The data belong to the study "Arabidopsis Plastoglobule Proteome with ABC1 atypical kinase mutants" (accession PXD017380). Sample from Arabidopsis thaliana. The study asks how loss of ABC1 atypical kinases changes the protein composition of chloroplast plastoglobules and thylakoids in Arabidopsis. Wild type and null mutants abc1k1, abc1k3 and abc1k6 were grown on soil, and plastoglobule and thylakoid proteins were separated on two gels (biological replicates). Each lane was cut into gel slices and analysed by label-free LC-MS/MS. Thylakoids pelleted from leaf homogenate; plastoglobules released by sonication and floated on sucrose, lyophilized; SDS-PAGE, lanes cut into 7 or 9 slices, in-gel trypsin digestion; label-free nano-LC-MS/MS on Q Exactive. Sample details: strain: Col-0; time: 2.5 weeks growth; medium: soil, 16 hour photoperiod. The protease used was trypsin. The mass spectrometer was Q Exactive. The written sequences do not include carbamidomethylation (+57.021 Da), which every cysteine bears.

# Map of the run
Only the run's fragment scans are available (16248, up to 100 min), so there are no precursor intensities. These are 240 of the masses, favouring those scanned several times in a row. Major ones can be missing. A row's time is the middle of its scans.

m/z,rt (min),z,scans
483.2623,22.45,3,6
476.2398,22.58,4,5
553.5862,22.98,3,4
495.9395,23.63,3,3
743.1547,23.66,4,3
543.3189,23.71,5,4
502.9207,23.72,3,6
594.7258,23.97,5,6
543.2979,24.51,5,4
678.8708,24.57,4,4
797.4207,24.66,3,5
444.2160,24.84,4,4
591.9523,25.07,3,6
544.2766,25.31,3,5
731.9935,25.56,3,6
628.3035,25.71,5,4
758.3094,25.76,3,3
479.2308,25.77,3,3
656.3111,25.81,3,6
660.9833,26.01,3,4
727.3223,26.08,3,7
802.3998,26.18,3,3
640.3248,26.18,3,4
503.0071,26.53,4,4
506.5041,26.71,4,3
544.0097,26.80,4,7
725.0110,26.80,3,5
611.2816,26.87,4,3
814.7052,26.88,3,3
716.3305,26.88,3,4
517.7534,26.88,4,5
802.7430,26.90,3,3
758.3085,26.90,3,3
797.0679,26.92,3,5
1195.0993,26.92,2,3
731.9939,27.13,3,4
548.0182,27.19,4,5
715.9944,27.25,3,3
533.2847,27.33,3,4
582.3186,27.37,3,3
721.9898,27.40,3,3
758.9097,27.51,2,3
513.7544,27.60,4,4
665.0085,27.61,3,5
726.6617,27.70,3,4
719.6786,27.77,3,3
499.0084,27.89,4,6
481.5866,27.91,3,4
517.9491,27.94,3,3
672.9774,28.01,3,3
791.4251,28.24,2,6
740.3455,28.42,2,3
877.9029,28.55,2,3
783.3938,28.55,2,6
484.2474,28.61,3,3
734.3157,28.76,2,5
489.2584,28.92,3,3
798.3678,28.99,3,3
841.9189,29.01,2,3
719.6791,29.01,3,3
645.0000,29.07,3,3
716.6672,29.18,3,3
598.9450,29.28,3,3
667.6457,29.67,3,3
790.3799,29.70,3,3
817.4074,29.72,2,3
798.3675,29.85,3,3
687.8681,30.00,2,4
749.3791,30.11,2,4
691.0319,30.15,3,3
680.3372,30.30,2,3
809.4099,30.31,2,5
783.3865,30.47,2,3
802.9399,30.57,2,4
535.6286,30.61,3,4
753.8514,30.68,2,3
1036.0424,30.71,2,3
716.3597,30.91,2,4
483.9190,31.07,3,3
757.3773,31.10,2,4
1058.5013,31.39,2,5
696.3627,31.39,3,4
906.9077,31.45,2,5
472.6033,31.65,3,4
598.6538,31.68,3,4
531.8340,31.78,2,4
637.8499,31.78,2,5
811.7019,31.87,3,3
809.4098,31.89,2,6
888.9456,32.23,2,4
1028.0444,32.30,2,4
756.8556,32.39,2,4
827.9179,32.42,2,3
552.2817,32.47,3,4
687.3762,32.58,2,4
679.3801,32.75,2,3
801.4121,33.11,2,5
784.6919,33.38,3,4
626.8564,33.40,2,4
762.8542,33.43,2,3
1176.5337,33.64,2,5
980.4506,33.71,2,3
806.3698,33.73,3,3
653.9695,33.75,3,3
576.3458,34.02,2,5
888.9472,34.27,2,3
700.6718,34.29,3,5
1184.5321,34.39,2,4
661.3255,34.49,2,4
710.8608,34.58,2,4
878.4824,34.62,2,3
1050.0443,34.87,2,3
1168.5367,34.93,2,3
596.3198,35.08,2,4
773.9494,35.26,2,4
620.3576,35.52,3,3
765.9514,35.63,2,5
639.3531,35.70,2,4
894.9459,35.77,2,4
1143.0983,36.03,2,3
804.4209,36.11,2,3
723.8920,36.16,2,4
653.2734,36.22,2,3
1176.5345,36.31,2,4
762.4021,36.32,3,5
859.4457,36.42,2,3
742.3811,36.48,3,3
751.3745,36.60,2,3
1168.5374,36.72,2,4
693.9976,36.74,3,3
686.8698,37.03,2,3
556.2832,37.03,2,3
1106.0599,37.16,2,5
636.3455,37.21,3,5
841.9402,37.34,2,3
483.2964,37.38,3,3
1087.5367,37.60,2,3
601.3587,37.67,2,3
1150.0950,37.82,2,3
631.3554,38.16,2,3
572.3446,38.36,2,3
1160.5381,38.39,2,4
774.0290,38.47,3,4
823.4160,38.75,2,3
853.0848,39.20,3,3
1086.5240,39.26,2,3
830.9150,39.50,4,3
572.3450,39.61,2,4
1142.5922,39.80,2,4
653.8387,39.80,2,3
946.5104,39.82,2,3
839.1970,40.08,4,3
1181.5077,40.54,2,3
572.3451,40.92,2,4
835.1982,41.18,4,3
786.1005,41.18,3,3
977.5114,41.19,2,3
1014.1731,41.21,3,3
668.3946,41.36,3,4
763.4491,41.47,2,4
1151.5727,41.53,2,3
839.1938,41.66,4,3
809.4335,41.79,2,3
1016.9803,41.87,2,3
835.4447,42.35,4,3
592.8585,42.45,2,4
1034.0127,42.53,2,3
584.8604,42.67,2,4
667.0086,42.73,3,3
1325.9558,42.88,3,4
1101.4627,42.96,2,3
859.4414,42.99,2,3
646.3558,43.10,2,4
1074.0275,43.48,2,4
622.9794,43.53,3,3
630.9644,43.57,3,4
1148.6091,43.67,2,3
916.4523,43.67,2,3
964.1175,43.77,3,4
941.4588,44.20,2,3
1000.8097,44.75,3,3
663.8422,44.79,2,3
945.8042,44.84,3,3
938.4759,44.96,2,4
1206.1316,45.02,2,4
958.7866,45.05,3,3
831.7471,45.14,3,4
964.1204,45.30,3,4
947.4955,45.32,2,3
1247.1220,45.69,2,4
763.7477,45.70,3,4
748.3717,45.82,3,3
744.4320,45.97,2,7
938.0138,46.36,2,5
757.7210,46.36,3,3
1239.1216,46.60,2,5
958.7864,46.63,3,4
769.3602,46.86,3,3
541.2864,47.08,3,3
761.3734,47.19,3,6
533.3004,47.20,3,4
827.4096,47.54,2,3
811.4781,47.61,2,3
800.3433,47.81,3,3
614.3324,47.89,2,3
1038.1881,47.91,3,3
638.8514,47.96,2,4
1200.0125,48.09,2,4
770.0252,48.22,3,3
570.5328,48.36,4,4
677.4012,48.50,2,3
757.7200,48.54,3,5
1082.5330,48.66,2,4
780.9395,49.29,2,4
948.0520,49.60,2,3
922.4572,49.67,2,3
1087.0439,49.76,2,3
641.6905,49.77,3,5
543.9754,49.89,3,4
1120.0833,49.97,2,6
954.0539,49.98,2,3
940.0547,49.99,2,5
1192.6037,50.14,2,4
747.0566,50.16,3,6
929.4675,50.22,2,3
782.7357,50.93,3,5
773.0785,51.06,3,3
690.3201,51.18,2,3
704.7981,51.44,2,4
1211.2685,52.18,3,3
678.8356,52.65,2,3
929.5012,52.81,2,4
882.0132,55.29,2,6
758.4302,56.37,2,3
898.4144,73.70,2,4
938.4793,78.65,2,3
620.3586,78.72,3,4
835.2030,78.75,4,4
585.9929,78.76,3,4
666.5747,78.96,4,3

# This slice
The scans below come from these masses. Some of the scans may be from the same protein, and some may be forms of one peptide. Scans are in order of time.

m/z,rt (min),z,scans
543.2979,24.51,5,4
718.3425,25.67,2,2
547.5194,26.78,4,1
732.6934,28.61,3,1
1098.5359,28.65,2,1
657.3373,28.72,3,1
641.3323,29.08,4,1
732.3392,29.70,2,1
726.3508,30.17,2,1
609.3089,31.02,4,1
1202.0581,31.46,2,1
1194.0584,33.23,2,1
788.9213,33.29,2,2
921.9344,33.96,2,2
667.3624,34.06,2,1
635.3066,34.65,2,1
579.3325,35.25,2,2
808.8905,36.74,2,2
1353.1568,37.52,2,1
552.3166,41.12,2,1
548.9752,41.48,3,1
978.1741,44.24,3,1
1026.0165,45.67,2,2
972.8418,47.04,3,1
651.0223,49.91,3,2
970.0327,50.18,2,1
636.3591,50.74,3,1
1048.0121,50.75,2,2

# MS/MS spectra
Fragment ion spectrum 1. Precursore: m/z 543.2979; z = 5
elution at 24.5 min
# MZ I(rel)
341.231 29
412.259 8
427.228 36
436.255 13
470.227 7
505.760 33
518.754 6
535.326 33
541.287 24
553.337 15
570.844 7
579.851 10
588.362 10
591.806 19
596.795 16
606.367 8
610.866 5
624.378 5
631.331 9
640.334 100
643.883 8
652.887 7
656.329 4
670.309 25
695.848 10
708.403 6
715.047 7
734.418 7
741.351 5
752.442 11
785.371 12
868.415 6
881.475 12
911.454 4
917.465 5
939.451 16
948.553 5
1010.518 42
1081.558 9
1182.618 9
Putative IDs:
1) EVKPVPTKPVTQEPTAPKEDEAPPK (confidence 90%)
Peak identities: 412.259: y4; 427.228: y12^3; 436.255: b4-18; 470.227: internal PKED; 505.760: y9^2; 535.326: b5-18; 541.287: y10^2; 553.337: b5; 579.851: b11-18^2; 591.806: y11^2; 624.378: internal PTKPVT; 631.331: y12-18^2; 640.334: y12^2; 643.883: b12-18^2; 652.887: b12^2; 656.329: y6; 670.309: internal PKEDEA; 695.848: y13-18^2; 708.403: b13-18^2; 734.418: b7-17; 785.371: y7; 917.465: y17^2; 1010.518: y9; 1081.558: y10; 1182.618: y11

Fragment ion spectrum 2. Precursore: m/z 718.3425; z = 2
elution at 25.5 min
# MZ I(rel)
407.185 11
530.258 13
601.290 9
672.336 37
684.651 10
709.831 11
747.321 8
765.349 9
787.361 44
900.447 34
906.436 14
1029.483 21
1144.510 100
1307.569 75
Putative IDs:
1) KYDEIDAAPEER (confidence 99%)
Peak identities: 407.185: b3; 530.258: y4; 601.290: y5; 672.336: y6; 709.831: parent-17^2; 747.321: b6-17; 787.361: y7; 900.447: y8; 906.436: b8; 1029.483: y9; 1144.510: y10; 1307.569: y11

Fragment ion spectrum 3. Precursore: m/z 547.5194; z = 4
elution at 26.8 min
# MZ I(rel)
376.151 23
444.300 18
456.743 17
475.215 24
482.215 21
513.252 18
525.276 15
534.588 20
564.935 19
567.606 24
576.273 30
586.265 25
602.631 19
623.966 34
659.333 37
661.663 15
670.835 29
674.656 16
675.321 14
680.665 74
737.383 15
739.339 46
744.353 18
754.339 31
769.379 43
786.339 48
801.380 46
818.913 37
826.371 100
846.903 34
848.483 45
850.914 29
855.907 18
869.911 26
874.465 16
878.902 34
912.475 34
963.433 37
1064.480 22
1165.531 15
Putative IDs: not identified

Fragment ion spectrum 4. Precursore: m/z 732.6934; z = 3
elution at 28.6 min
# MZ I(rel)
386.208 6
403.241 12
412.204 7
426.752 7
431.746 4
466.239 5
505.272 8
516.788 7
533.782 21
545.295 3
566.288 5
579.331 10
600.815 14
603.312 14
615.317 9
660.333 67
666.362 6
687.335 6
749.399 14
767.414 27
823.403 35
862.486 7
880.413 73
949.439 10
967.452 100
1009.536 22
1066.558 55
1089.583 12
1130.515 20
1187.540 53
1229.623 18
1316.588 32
Putative IDs:
1) KAHELSTIEGYSGYGAEQGAK (confidence 99%)
Peak identities: 386.208: y4-17; 412.204: y8^2; 431.746: b8-18^2; 466.239: b4; 505.272: b9^2; 533.782: b10^2; 579.331: b5; 603.312: y6; 615.317: b11^2; 660.333: y7; 666.362: b6; 687.335: b13^2; 749.399: b7-18; 767.414: b7; 823.403: y8; 862.486: b8-18; 880.413: y9; 949.439: y10-18; 967.452: y10; 1009.536: b9; 1066.558: b10; 1130.515: y11; 1187.540: y12; 1229.623: b11; 1316.588: y13

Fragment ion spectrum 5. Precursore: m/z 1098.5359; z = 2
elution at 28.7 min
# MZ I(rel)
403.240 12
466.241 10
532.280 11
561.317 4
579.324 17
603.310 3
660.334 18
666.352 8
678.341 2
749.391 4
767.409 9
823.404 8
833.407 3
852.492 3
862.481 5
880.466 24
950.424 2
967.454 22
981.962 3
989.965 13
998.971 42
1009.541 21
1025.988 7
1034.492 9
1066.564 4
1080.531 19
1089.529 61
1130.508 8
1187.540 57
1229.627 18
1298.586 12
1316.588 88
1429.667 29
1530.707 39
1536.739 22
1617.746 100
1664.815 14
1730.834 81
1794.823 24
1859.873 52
Same neutral mass as scan 4, at another charge and at about the same time. Recurring here: that scan's b11, y6, y7, y8, y10, y11, y12 and y13.
Putative IDs:
1) KAHELSTIEGYSGYGAEQGAK (confidence 99%)
Peak identities: 466.241: b4; 532.280: y5; 561.317: b5-18; 579.324: b5; 603.310: y6; 660.334: y7; 666.352: b6; 678.341: b13-18^2; 749.391: b7-18; 767.409: b7; 823.404: y8; 862.481: b8-18; 950.424: y10-17; 967.454: y10; 989.965: b19^2; 998.971: y19^2; 1009.541: b9; 1025.988: y20-17^2; 1034.492: y20^2; 1066.564: b10; 1089.529: parent-18^2; 1130.508: y11; 1187.540: y12; 1229.627: b11; 1298.586: y13-18; 1316.588: y13; 1429.667: y14; 1530.707: y15; 1536.739: b14; 1617.746: y16; 1664.815: b16; 1730.834: y17; 1859.873: y18

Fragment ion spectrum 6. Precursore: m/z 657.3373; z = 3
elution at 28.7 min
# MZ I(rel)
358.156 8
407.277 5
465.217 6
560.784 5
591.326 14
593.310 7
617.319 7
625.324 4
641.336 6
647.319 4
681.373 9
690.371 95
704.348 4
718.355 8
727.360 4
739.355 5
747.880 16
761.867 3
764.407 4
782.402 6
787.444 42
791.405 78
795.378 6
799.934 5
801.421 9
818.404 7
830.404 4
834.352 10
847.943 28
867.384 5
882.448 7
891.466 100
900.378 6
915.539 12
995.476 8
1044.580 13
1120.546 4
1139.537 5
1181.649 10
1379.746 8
Putative IDs:
1) VEPITNMPLSSIPDSVDR (confidence 60%)
Peak identities: 593.310: y11^2; 801.421: y7; 882.448: b8; 1379.746: b13

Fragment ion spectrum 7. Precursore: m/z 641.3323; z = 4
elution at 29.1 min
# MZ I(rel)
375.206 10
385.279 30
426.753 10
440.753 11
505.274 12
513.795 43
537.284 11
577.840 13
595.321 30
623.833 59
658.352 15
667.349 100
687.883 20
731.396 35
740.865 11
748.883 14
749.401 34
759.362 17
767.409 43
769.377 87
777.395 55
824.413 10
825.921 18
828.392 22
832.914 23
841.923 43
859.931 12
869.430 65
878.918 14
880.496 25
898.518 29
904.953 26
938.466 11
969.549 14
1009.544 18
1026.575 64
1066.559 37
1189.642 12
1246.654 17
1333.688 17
Against scan 4, the neutral mass is about 366.24 Da heavier. Recurring here: scan 4's b7, b9, b9^2 and b10. Moved by the same mass, divided by the ion's charge: that scan's y6 to 969.549 (y9 here), y7 to 1026.575 (y10 here), y8 to 1189.642 (y11 here), y8^2 to 595.321 (y11^2 here), y9 to 1246.654 (y12 here).
Putative IDs:
1) KAHELSTIEGYSGYGAEQGAKPLR (confidence 90%)
Peak identities: 375.206: b7-18^2; 440.753: b8^2; 505.274: b9^2; 513.795: y10^2; 595.321: y11^2; 623.833: y12^2; 658.352: y13-18^2; 667.349: y13^2; 748.883: y14^2; 749.401: b7-18; 767.409: b7; 777.395: y15^2; 832.914: b16^2; 841.923: y16^2; 880.496: b8; 898.518: y8; 969.549: y9; 1009.544: b9; 1026.575: y10; 1066.559: b10; 1189.642: y11; 1246.654: y12; 1333.688: y13

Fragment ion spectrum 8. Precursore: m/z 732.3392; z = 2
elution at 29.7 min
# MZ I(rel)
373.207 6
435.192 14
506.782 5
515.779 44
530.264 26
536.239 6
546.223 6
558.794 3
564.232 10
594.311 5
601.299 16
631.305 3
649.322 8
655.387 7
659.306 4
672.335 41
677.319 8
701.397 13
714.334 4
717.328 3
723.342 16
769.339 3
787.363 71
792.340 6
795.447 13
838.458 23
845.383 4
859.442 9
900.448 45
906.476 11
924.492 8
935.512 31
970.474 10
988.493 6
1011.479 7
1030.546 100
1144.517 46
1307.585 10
Compared with scan 2, this peptide measures about 27.99 Da heavier. Shared peaks include scan 2's y4, y5, y6, y7, y8, y10 and y11.
Putative IDs:
1) K(fo)YDEIDAAPEER (confidence 80%)
2) (fo)-KYDEIDAAPEER (confidence 10%)
These differ only in where the modification sits.
Peak identities (best match): 435.192: b3; 530.264: y4; 536.239: a4; 546.223: b4-18; 564.232: b4; 601.299: y5; 649.322: a5; 659.306: b5-18; 672.335: y6; 677.319: b5; 723.342: parent-18^2; 787.363: y7; 792.340: b6; 845.383: b7-18; 900.448: y8; 1011.479: y9-18; 1144.517: y10; 1307.585: y11

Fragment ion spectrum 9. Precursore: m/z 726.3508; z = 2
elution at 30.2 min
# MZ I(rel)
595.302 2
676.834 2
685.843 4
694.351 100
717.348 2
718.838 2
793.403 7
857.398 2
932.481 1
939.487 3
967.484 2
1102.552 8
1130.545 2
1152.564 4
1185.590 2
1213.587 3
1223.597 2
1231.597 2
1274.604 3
Putative IDs:
1) FAGYRPQFYM(ox)R (confidence 75%)
Peak identities: 595.302: b5; 694.351: parent-64^2; 717.348: parent-18^2; 793.403: y6-64; 857.398: y6; 939.487: a8; 967.484: b8; 1102.552: a9; 1130.545: b9

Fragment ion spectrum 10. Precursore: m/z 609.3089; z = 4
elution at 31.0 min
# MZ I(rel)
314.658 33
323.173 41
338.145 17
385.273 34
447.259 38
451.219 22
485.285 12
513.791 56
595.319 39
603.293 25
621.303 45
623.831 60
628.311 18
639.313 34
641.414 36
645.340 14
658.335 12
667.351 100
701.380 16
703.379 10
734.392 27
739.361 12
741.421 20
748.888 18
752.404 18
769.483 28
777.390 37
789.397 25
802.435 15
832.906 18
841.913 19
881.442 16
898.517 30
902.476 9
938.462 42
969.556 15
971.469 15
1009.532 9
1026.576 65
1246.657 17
Compared with scan 7, the neutral mass is about 128.09 Da lighter. The peaks in common include scan 7's y10^2, y11^2, y12, y12^2, y13^2, y14^2, y15^2 and y16^2. Shifted by that mass: scan 7's b7 to 639.313 (b6 here), b8 to 752.404 (b7 here), b9 to 881.442 (b8 here), b10 to 938.462 (b9 here).
Putative IDs:
1) AHELSTIEGYSGYGAEQGAKPLR (confidence 99%)
Peak identities: 338.145: b3; 485.285: y9^2; 513.791: y10^2; 595.319: y11^2; 621.303: b6-18; 623.831: y12^2; 639.313: b6; 641.414: y6; 658.335: y13-18^2; 667.351: y13^2; 734.392: b7-18; 748.888: y14^2; 752.404: b7; 769.483: y7; 777.390: y15^2; 832.906: y16-18^2; 841.913: y16^2; 881.442: b8; 898.517: y8; 938.462: b9; 969.556: y9; 1009.532: y10-17; 1026.576: y10; 1246.657: y12

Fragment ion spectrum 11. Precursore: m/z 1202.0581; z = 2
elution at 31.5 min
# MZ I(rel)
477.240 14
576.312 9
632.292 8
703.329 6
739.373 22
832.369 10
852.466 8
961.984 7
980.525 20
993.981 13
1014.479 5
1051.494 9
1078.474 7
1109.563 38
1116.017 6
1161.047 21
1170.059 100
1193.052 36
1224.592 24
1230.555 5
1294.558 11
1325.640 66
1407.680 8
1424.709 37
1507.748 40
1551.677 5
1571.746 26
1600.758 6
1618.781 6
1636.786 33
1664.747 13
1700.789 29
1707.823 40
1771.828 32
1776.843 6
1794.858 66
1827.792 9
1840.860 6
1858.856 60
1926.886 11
Putative IDs:
1) ATEDKSAEM(ox)VTDEGAIYVTSNR (confidence 99%)
Peak identities: 477.240: y4; 576.312: y5; 632.292: b6; 703.329: b7; 739.373: y6; 832.369: b8; 852.466: y7; 961.984: y18-64^2; 980.525: y9; 993.981: y18^2; 1014.479: b10-64; 1051.494: y19^2; 1078.474: b10; 1109.563: y10; 1116.017: y20^2; 1170.059: parent-64^2; 1193.052: parent-18^2; 1224.592: y11; 1230.555: b12-64; 1294.558: b12; 1325.640: y12; 1407.680: y13-17; 1424.709: y13; 1507.748: y14-64; 1571.746: y14; 1636.786: y15-64; 1664.747: b16; 1700.789: y15; 1707.823: y16-64; 1771.828: y16; 1794.858: y17-64; 1827.792: b17; 1840.860: y17-18; 1858.856: y17; 1926.886: b18

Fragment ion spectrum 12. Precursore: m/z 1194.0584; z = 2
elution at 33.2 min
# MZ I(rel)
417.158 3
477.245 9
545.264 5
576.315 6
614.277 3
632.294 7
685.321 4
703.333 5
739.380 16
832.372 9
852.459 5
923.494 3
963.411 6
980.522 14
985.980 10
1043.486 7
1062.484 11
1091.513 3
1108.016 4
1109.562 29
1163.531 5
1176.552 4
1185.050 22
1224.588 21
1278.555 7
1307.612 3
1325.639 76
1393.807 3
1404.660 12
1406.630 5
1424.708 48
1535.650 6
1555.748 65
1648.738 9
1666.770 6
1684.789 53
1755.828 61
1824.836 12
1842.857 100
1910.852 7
Against scan 11, the neutral mass is about 16.00 Da lighter. The peaks in common include that scan's y5, y6, y7, y9, y10, y11, y12 and y13. Shifted by that mass: that scan's b10 to 1062.484, b12 to 1278.555, b16 to 1648.738, y14 to 1555.748, y15 to 1684.789.
Putative IDs:
1) ATEDKSAEMVTDEGAIYVTSNR (confidence 99%)
Peak identities: 417.158: b4; 477.245: y4; 545.264: b5; 576.315: y5; 614.277: b6-18; 632.294: b6; 685.321: b7-18; 703.333: b7; 739.380: y6; 832.372: b8; 852.459: y7; 923.494: y8; 963.411: b9; 980.522: y9; 985.980: y18^2; 1043.486: y19^2; 1062.484: b10; 1108.016: y20^2; 1109.562: y10; 1163.531: b11; 1185.050: parent-18^2; 1224.588: y11; 1278.555: b12; 1307.612: y12-18; 1325.639: y12; 1424.708: y13; 1535.650: b15; 1555.748: y14; 1648.738: b16; 1666.770: y15-18; 1684.789: y15; 1755.828: y16; 1824.836: y17-18; 1842.857: y17

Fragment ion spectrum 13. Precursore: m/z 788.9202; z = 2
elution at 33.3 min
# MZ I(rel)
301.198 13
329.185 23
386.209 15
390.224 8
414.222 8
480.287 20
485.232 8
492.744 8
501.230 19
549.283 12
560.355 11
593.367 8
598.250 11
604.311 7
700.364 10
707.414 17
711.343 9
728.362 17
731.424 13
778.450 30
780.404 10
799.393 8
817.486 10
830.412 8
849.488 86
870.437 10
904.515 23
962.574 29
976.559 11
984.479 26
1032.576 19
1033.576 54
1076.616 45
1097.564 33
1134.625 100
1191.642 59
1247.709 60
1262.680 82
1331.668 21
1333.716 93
Putative IDs:
1) DKAADNIAANLYAVK (confidence 99%)
Peak identities: 386.209: b4; 480.287: y4; 492.744: b10^2; 501.230: b5; 549.283: b11^2; 593.367: y5; 598.250: b6-17; 700.364: a7; 707.414: y6; 728.362: b7; 778.450: y7; 780.404: parent-17^2; 799.393: b8; 849.488: y8; 870.437: b9; 962.574: y9; 984.479: b10; 1076.616: y10; 1097.564: b11; 1191.642: y11; 1262.680: y12; 1331.668: b13; 1333.716: y13

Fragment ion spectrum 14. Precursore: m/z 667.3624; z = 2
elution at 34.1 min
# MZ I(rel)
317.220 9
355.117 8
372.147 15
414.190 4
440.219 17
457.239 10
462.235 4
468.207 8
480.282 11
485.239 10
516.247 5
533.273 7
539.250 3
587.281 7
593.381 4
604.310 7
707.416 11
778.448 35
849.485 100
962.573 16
Against scan 13, the neutral mass is about 243.12 Da lighter. Recurring here: that scan's y4, y6, y7, y8 and y9. Shifted by that mass: that scan's b7 to 485.239 (b5 here).
Putative IDs:
1) AADNIAANLYAVK (confidence 99%)
Peak identities: 317.220: y3; 372.147: b4; 462.235: internal ANLY; 468.207: b5-17; 480.282: y4; 485.239: b5; 539.250: b6-17; 707.416: y6; 778.448: y7; 849.485: y8; 962.573: y9

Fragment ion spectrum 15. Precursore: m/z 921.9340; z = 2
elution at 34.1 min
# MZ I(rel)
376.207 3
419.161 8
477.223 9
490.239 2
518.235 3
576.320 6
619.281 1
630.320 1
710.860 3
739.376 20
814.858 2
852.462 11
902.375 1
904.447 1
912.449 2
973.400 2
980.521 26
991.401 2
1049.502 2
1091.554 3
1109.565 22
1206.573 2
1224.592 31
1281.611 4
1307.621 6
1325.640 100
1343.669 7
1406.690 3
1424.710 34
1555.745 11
Relative to scan 12, the neutral mass is about 544.25 Da lighter. Shared peaks include that scan's y6, y7, y9, y10, y11, y12, y13 and y14. Moved by the same mass: that scan's b9 to 419.161 (b4 here), b10 to 518.235 (b5 here), b11 to 619.281 (b6 here), b15 to 991.401 (b10 here).
Putative IDs:
1) SAEMVTDEGAIYVTSNR (confidence 99%)
Peak identities: 419.161: b4; 518.235: b5; 619.281: b6; 739.376: y6; 852.462: y7; 973.400: b10-18; 980.521: y9; 991.401: b10; 1091.554: y10-18; 1109.565: y10; 1206.573: y11-18; 1224.592: y11; 1307.621: y12-18; 1325.640: y12; 1406.690: y13-18; 1424.710: y13; 1555.745: y14

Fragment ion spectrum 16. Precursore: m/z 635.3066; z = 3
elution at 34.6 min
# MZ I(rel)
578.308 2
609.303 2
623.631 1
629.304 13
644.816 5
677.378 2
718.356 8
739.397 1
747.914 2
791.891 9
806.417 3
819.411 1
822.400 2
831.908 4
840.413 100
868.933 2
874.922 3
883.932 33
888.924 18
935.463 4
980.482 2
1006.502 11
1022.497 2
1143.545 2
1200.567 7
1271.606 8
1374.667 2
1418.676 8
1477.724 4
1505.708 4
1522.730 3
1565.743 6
Putative IDs:
1) HSPFFAGYRPQFYMR (confidence 90%)
Peak identities: 609.303: y9^2; 629.304: parent-18^3; 644.816: b11^2; 718.356: b12^2; 791.891: y12^2; 831.908: y13-17^2; 840.413: y13^2; 874.922: y14-18^2; 883.932: y14^2; 980.482: y7-17; 1143.545: b10-17; 1200.567: y9-17; 1271.606: b11-17; 1418.676: b12-17; 1565.743: y12-17

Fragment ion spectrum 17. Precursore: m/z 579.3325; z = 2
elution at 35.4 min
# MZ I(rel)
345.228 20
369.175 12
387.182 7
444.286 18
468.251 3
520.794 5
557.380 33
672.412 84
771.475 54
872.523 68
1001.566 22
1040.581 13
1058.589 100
Putative IDs:
1) VGETVDLVGLR (confidence 99%)
Peak identities: 345.228: y3; 369.175: b4-18; 468.251: b5-18; 520.794: y10-18^2; 557.380: y5; 672.412: y6; 771.475: y7; 872.523: y8; 1001.566: y9; 1040.581: y10-18; 1058.589: y10

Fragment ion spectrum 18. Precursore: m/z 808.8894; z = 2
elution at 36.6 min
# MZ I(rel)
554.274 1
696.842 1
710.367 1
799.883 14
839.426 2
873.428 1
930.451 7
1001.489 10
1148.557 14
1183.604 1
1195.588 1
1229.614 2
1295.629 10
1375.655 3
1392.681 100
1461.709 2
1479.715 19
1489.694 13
Putative IDs:
1) HSPFFAGYRPQFY (confidence 99%)
Peak identities: 696.842: y11^2; 710.367: y5; 799.883: parent-18^2; 873.428: y6; 930.451: y7; 1001.489: y8; 1148.557: y9; 1295.629: y10; 1375.655: y11-17; 1392.681: y11; 1461.709: y12-18; 1479.715: y12

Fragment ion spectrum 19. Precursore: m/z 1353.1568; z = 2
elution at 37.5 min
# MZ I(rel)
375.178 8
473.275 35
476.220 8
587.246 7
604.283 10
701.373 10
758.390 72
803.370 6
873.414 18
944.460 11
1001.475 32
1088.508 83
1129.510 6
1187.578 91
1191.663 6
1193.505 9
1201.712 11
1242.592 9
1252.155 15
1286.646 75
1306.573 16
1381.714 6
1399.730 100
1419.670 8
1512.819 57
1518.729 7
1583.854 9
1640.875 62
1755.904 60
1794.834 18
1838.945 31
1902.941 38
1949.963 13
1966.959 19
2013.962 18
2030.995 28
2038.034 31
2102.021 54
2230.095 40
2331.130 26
Putative IDs:
1) NM(ox)ITGAAQM(ox)DGAILVVSGADGPMPQTK (confidence 99%)
Peak identities: 473.275: y4; 476.220: b4; 587.246: b6-17; 604.283: b6; 701.373: y6; 758.390: y7; 803.370: b8; 873.414: y8; 944.460: y9; 1001.475: y10; 1088.508: y11; 1187.578: y12; 1193.505: b12; 1242.592: b13-64; 1286.646: y13; 1306.573: b13; 1381.714: y14-18; 1399.730: y14; 1419.670: b14; 1512.819: y15; 1518.729: b15; 1583.854: y16; 1640.875: y17; 1755.904: y18; 1838.945: y19-64; 1902.941: y19; 2013.962: y20-17; 2030.995: y20; 2038.034: y21-64; 2102.021: b22; 2230.095: y23; 2331.130: y24

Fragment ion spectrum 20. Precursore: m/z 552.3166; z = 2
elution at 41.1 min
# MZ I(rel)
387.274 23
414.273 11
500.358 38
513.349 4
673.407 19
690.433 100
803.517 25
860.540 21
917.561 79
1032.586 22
Putative IDs:
1) ADGGLW(kyn)LLVR (confidence 90%)
Peak identities: 387.274: y3; 500.358: y4; 673.407: y5-17; 690.433: y5; 803.517: y6; 860.540: y7; 917.561: y8; 1032.586: y9

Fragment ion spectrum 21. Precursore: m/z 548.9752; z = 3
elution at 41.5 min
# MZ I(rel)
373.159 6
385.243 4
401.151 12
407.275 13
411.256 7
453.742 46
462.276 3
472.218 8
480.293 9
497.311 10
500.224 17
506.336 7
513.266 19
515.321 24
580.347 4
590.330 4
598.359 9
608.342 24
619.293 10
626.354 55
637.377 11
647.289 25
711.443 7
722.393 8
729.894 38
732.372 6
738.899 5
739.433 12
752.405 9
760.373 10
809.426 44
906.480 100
Putative IDs:
1) IPLSSQLPGDMVFIK (confidence 99%)
Peak identities: 401.151: internal PGDM; 453.742: y8^2; 506.336: y4; 513.266: internal PLSSQ; 598.359: a6; 608.342: b6-18; 626.354: b6; 637.377: y5; 647.289: internal PGDMVF; 711.443: a7; 739.433: b7; 752.405: y6; 809.426: y7; 906.480: y8

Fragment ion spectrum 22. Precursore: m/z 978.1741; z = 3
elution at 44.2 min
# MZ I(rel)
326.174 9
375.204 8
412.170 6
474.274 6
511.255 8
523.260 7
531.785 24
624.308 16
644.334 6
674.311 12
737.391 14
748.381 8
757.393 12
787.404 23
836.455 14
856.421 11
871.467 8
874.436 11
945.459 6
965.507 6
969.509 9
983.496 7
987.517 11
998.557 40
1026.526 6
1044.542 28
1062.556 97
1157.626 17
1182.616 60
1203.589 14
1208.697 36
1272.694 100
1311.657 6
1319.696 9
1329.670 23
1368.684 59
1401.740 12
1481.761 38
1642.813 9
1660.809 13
Putative IDs:
1) YPDAQVISLGIGDTTEPIPEVITSAM(ox)AK (confidence 99%)
Peak identities: 326.174: internal PEV; 511.255: internal PDAQV; 523.260: y5; 531.785: y10^2; 624.308: y6; 674.311: b6; 737.391: y7; 787.404: b7; 836.455: y8; 856.421: b8-18; 874.436: b8; 965.507: y9; 969.509: b9-18; 987.517: b9; 998.557: y10-64; 1026.526: b10-18; 1044.542: b10; 1062.556: y10; 1157.626: b11; 1208.697: y12-64; 1272.694: y12; 1311.657: b13-18; 1329.670: b13; 1401.740: y13; 1642.813: b16-18; 1660.809: b16

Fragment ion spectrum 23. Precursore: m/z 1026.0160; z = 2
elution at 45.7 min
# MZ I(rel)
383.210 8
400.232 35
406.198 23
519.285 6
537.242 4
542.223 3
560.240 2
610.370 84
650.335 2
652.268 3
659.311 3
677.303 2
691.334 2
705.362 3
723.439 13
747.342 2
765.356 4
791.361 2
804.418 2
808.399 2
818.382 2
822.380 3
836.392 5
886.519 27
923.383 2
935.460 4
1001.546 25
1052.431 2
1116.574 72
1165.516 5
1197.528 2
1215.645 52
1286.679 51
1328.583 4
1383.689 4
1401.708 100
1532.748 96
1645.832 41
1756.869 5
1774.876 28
Putative IDs:
1) IYELMDAVDDYIPIPQR (confidence 99%)
Peak identities: 383.210: y3-17; 400.232: y3; 406.198: b3; 519.285: b4; 537.242: internal YELM; 610.370: y5; 747.342: b6-18; 765.356: b6; 808.399: a7; 818.382: b7-18; 836.392: b7; 886.519: y7; 935.460: b8; 1001.546: y8; 1116.574: y9; 1165.516: b10; 1215.645: y10; 1286.679: y11; 1328.583: b11; 1383.689: y12-18; 1401.708: y12; 1532.748: y13; 1645.832: y14; 1756.869: y15-18; 1774.876: y15

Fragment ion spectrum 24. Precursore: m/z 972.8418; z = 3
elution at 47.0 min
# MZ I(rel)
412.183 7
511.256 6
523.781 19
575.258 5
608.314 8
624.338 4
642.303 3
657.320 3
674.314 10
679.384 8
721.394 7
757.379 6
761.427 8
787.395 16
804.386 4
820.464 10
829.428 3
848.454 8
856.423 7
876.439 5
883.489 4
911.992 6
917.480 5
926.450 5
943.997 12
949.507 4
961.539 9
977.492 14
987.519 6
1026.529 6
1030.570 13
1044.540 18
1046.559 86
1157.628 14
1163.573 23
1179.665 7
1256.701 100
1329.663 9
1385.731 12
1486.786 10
Against scan 22, the neutral mass is about 16.00 Da lighter. The peaks in common include that scan's b6, b7, b9, b10, b11 and b13. Moved by the same mass: that scan's y6 to 608.314, y7 to 721.394, y8 to 820.464, y9 to 949.507, y10 to 1046.559.
Putative IDs:
1) YPDAQVISLGIGDTTEPIPEVITSAMAK (confidence 99%)
Peak identities: 412.183: internal PDAQ; 511.256: internal PDAQV; 523.781: y10^2; 608.314: y6; 624.338: internal PDAQVI; 674.314: b6; 721.394: y7; 787.395: b7; 820.464: y8; 856.423: b8-18; 949.507: y9; 987.519: b9; 1026.529: b10-18; 1044.540: b10; 1046.559: y10; 1157.628: b11; 1256.701: y12; 1329.663: b13; 1385.731: y13; 1486.786: y14

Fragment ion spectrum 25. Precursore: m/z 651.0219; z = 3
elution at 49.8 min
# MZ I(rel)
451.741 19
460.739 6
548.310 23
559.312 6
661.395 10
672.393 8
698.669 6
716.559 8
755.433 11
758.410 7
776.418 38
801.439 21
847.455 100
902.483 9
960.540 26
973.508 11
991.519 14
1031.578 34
Putative IDs:
1) TTLTAALTM(ox)ALAS(fo)IGSSVAK (confidence 40%)
Peak identities: 548.310: y6; 559.312: b6; 661.395: y7; 672.393: b7; 755.433: b8-18; 758.410: y8-18; 776.418: y8; 847.455: y9; 960.540: y10; 973.508: b10-18; 991.519: b10; 1031.578: y11

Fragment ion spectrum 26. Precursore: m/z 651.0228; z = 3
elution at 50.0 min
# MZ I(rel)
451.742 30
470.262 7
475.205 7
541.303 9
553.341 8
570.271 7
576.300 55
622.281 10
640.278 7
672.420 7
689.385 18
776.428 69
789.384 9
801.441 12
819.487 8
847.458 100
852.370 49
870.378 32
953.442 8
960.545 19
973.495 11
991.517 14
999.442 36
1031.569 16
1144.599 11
Putative IDs:
1) TTLTAALTM(ox)ALASIGS(fo)SVAK (confidence 20%)
2) TTLTAALTM(ox)ALASIGSS(fo)VAK (confidence 20%)
These differ only in where the modification sits.
Peak identities (best match): 470.262: b5-18; 541.303: b6-18; 576.300: y6; 689.385: y7; 776.428: y8; 847.458: y9; 960.545: y10; 973.495: b10-18; 991.517: b10; 1031.569: y11

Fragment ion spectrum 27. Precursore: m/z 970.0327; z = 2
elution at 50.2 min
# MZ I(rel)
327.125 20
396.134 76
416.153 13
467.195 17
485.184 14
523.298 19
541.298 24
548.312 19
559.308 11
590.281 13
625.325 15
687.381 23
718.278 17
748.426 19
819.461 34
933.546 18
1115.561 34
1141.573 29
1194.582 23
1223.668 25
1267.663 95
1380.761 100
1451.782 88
Putative IDs:
1) TTLTAALTM(diox)ALASIGSSVAK (confidence 40%)
Peak identities: 541.298: b6-18; 548.312: y6; 559.308: b6; 625.325: y13-18^2; 748.426: y8; 819.461: y9; 1267.663: y13; 1380.761: y14; 1451.782: y15

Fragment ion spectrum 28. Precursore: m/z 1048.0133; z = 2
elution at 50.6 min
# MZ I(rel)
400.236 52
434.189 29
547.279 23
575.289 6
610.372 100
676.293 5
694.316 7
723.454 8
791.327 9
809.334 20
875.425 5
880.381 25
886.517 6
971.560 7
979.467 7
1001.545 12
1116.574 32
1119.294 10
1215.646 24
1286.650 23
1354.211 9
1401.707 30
Against scan 23, the neutral mass is about 43.99 Da heavier. Shared peaks include that scan's y3, y5, y7, y8, y9, y10 and y12. Shifted by that mass: that scan's b6 to 809.334, b7 to 880.381.
Putative IDs:
1) (fo)-IYELM(ox)DAVDDYIPIPQR (confidence 90%)
Peak identities: 400.236: y3; 434.189: b3; 547.279: b4; 610.372: y5; 694.316: b5; 723.454: y6; 791.327: b6-18; 809.334: b6; 880.381: b7; 886.517: y7; 1001.545: y8; 1116.574: y9; 1215.646: y10; 1401.707: y12

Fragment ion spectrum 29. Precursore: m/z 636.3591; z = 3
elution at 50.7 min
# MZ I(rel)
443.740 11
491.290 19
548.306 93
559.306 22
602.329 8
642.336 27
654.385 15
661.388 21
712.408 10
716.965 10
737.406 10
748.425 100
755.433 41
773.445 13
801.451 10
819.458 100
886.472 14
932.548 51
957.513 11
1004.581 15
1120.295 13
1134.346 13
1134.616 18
Putative IDs:
1) TTLTAALTMALASIGSSVAK (confidence 90%)
Peak identities: 491.290: y5; 548.306: y6; 559.306: b6; 654.385: b7-18; 661.388: y7; 737.406: y16-17^2; 748.425: y8; 755.433: b8-18; 773.445: b8; 801.451: y9-18; 819.458: y9; 886.472: b9-18; 932.548: y10; 957.513: b10-18; 1134.616: y12

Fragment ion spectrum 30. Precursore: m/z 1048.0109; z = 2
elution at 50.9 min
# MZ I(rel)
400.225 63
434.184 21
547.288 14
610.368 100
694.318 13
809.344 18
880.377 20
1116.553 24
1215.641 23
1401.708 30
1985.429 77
Putative IDs:
1) (fo)-IYELM(ox)DAVDDYIPIPQR (confidence 40%)
Peak identities: 400.225: y3; 434.184: b3; 610.368: y5; 694.318: b5; 809.344: b6; 880.377: b7; 1116.553: y9; 1215.641: y10; 1401.708: y12

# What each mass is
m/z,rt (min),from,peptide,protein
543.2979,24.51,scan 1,EVKPVPTKPVTQEPTAPKEDEAPPK,TIC62
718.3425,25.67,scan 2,KYDEIDAAPEER,TUFA
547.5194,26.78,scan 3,unlabelled,-
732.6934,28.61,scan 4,KAHELSTIEGYSGYGAEQGAK,DAP
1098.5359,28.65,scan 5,KAHELSTIEGYSGYGAEQGAK,DAP
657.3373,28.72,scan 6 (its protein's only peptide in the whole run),VEPITNMPLSSIPDSVDR (uncertain),"SUVR2, if the peptide is right (rests on one peptide)"
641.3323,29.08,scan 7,KAHELSTIEGYSGYGAEQGAKPLR,DAP
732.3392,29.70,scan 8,K(fo)YDEIDAAPEER (site uncertain),TUFA
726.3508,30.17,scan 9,FAGYRPQFYM(ox)R (uncertain),"TUFA, if the peptide is right"
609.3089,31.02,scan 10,AHELSTIEGYSGYGAEQGAKPLR,DAP
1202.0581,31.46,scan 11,ATEDKSAEM(ox)VTDEGAIYVTSNR,HCF136
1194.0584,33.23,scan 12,ATEDKSAEMVTDEGAIYVTSNR,HCF136
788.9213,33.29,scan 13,DKAADNIAANLYAVK,HCF136
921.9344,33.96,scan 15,SAEMVTDEGAIYVTSNR,HCF136
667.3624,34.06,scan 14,AADNIAANLYAVK,HCF136
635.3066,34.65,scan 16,HSPFFAGYRPQFYMR,TUFA
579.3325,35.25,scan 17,VGETVDLVGLR,TUFA
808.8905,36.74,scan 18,HSPFFAGYRPQFY,TUFA
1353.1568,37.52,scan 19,NM(ox)ITGAAQM(ox)DGAILVVSGADGPMPQTK,TUFA
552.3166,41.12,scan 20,ADGGLW(kyn)LLVR,HCF136
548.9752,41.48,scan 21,IPLSSQLPGDMVFIK,HCF136
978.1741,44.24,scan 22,YPDAQVISLGIGDTTEPIPEVITSAM(ox)AK,DAP
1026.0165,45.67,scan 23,IYELMDAVDDYIPIPQR,TUFA
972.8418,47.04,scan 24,YPDAQVISLGIGDTTEPIPEVITSAMAK,DAP
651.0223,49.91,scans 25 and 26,TTLTAALTM(ox)ALAS(fo)IGSSVAK (only a guess),"TUFA, if the peptide is right"
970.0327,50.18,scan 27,TTLTAALTM(diox)ALASIGSSVAK (only a guess),"TUFA, if the peptide is right"
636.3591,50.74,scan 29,TTLTAALTMALASIGSSVAK,TUFA
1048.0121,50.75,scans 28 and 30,(fo)-IYELM(ox)DAVDDYIPIPQR,TUFA

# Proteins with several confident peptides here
- Scans 2, 8, 16, 17, 18, 19, 23, 28 and 29: 7 peptides of Elongation factor Tu, chloroplastic (TUFA, P17745). These scans cover residues 93-124, 158-184, 266-282, 316-326 and 397-411 of its 476 residues. Scans 9, 25, 26, 27 and 30 may belong here too.
- Scans 4, 5, 7, 10, 22 and 24: 4 peptides of LL-diaminopimelate aminotransferase, chloroplastic (DAP, Q93ZN9). These scans cover residues 88-139 of its 461 residues.
- Scans 11, 12, 13, 14, 15, 20 and 21: 6 peptides of Photosystem II stability/assembly factor HCF136, chloroplastic (HCF136, O82660). These scans cover residues 179-215, 298-307 and 368-382 of its 403 residues.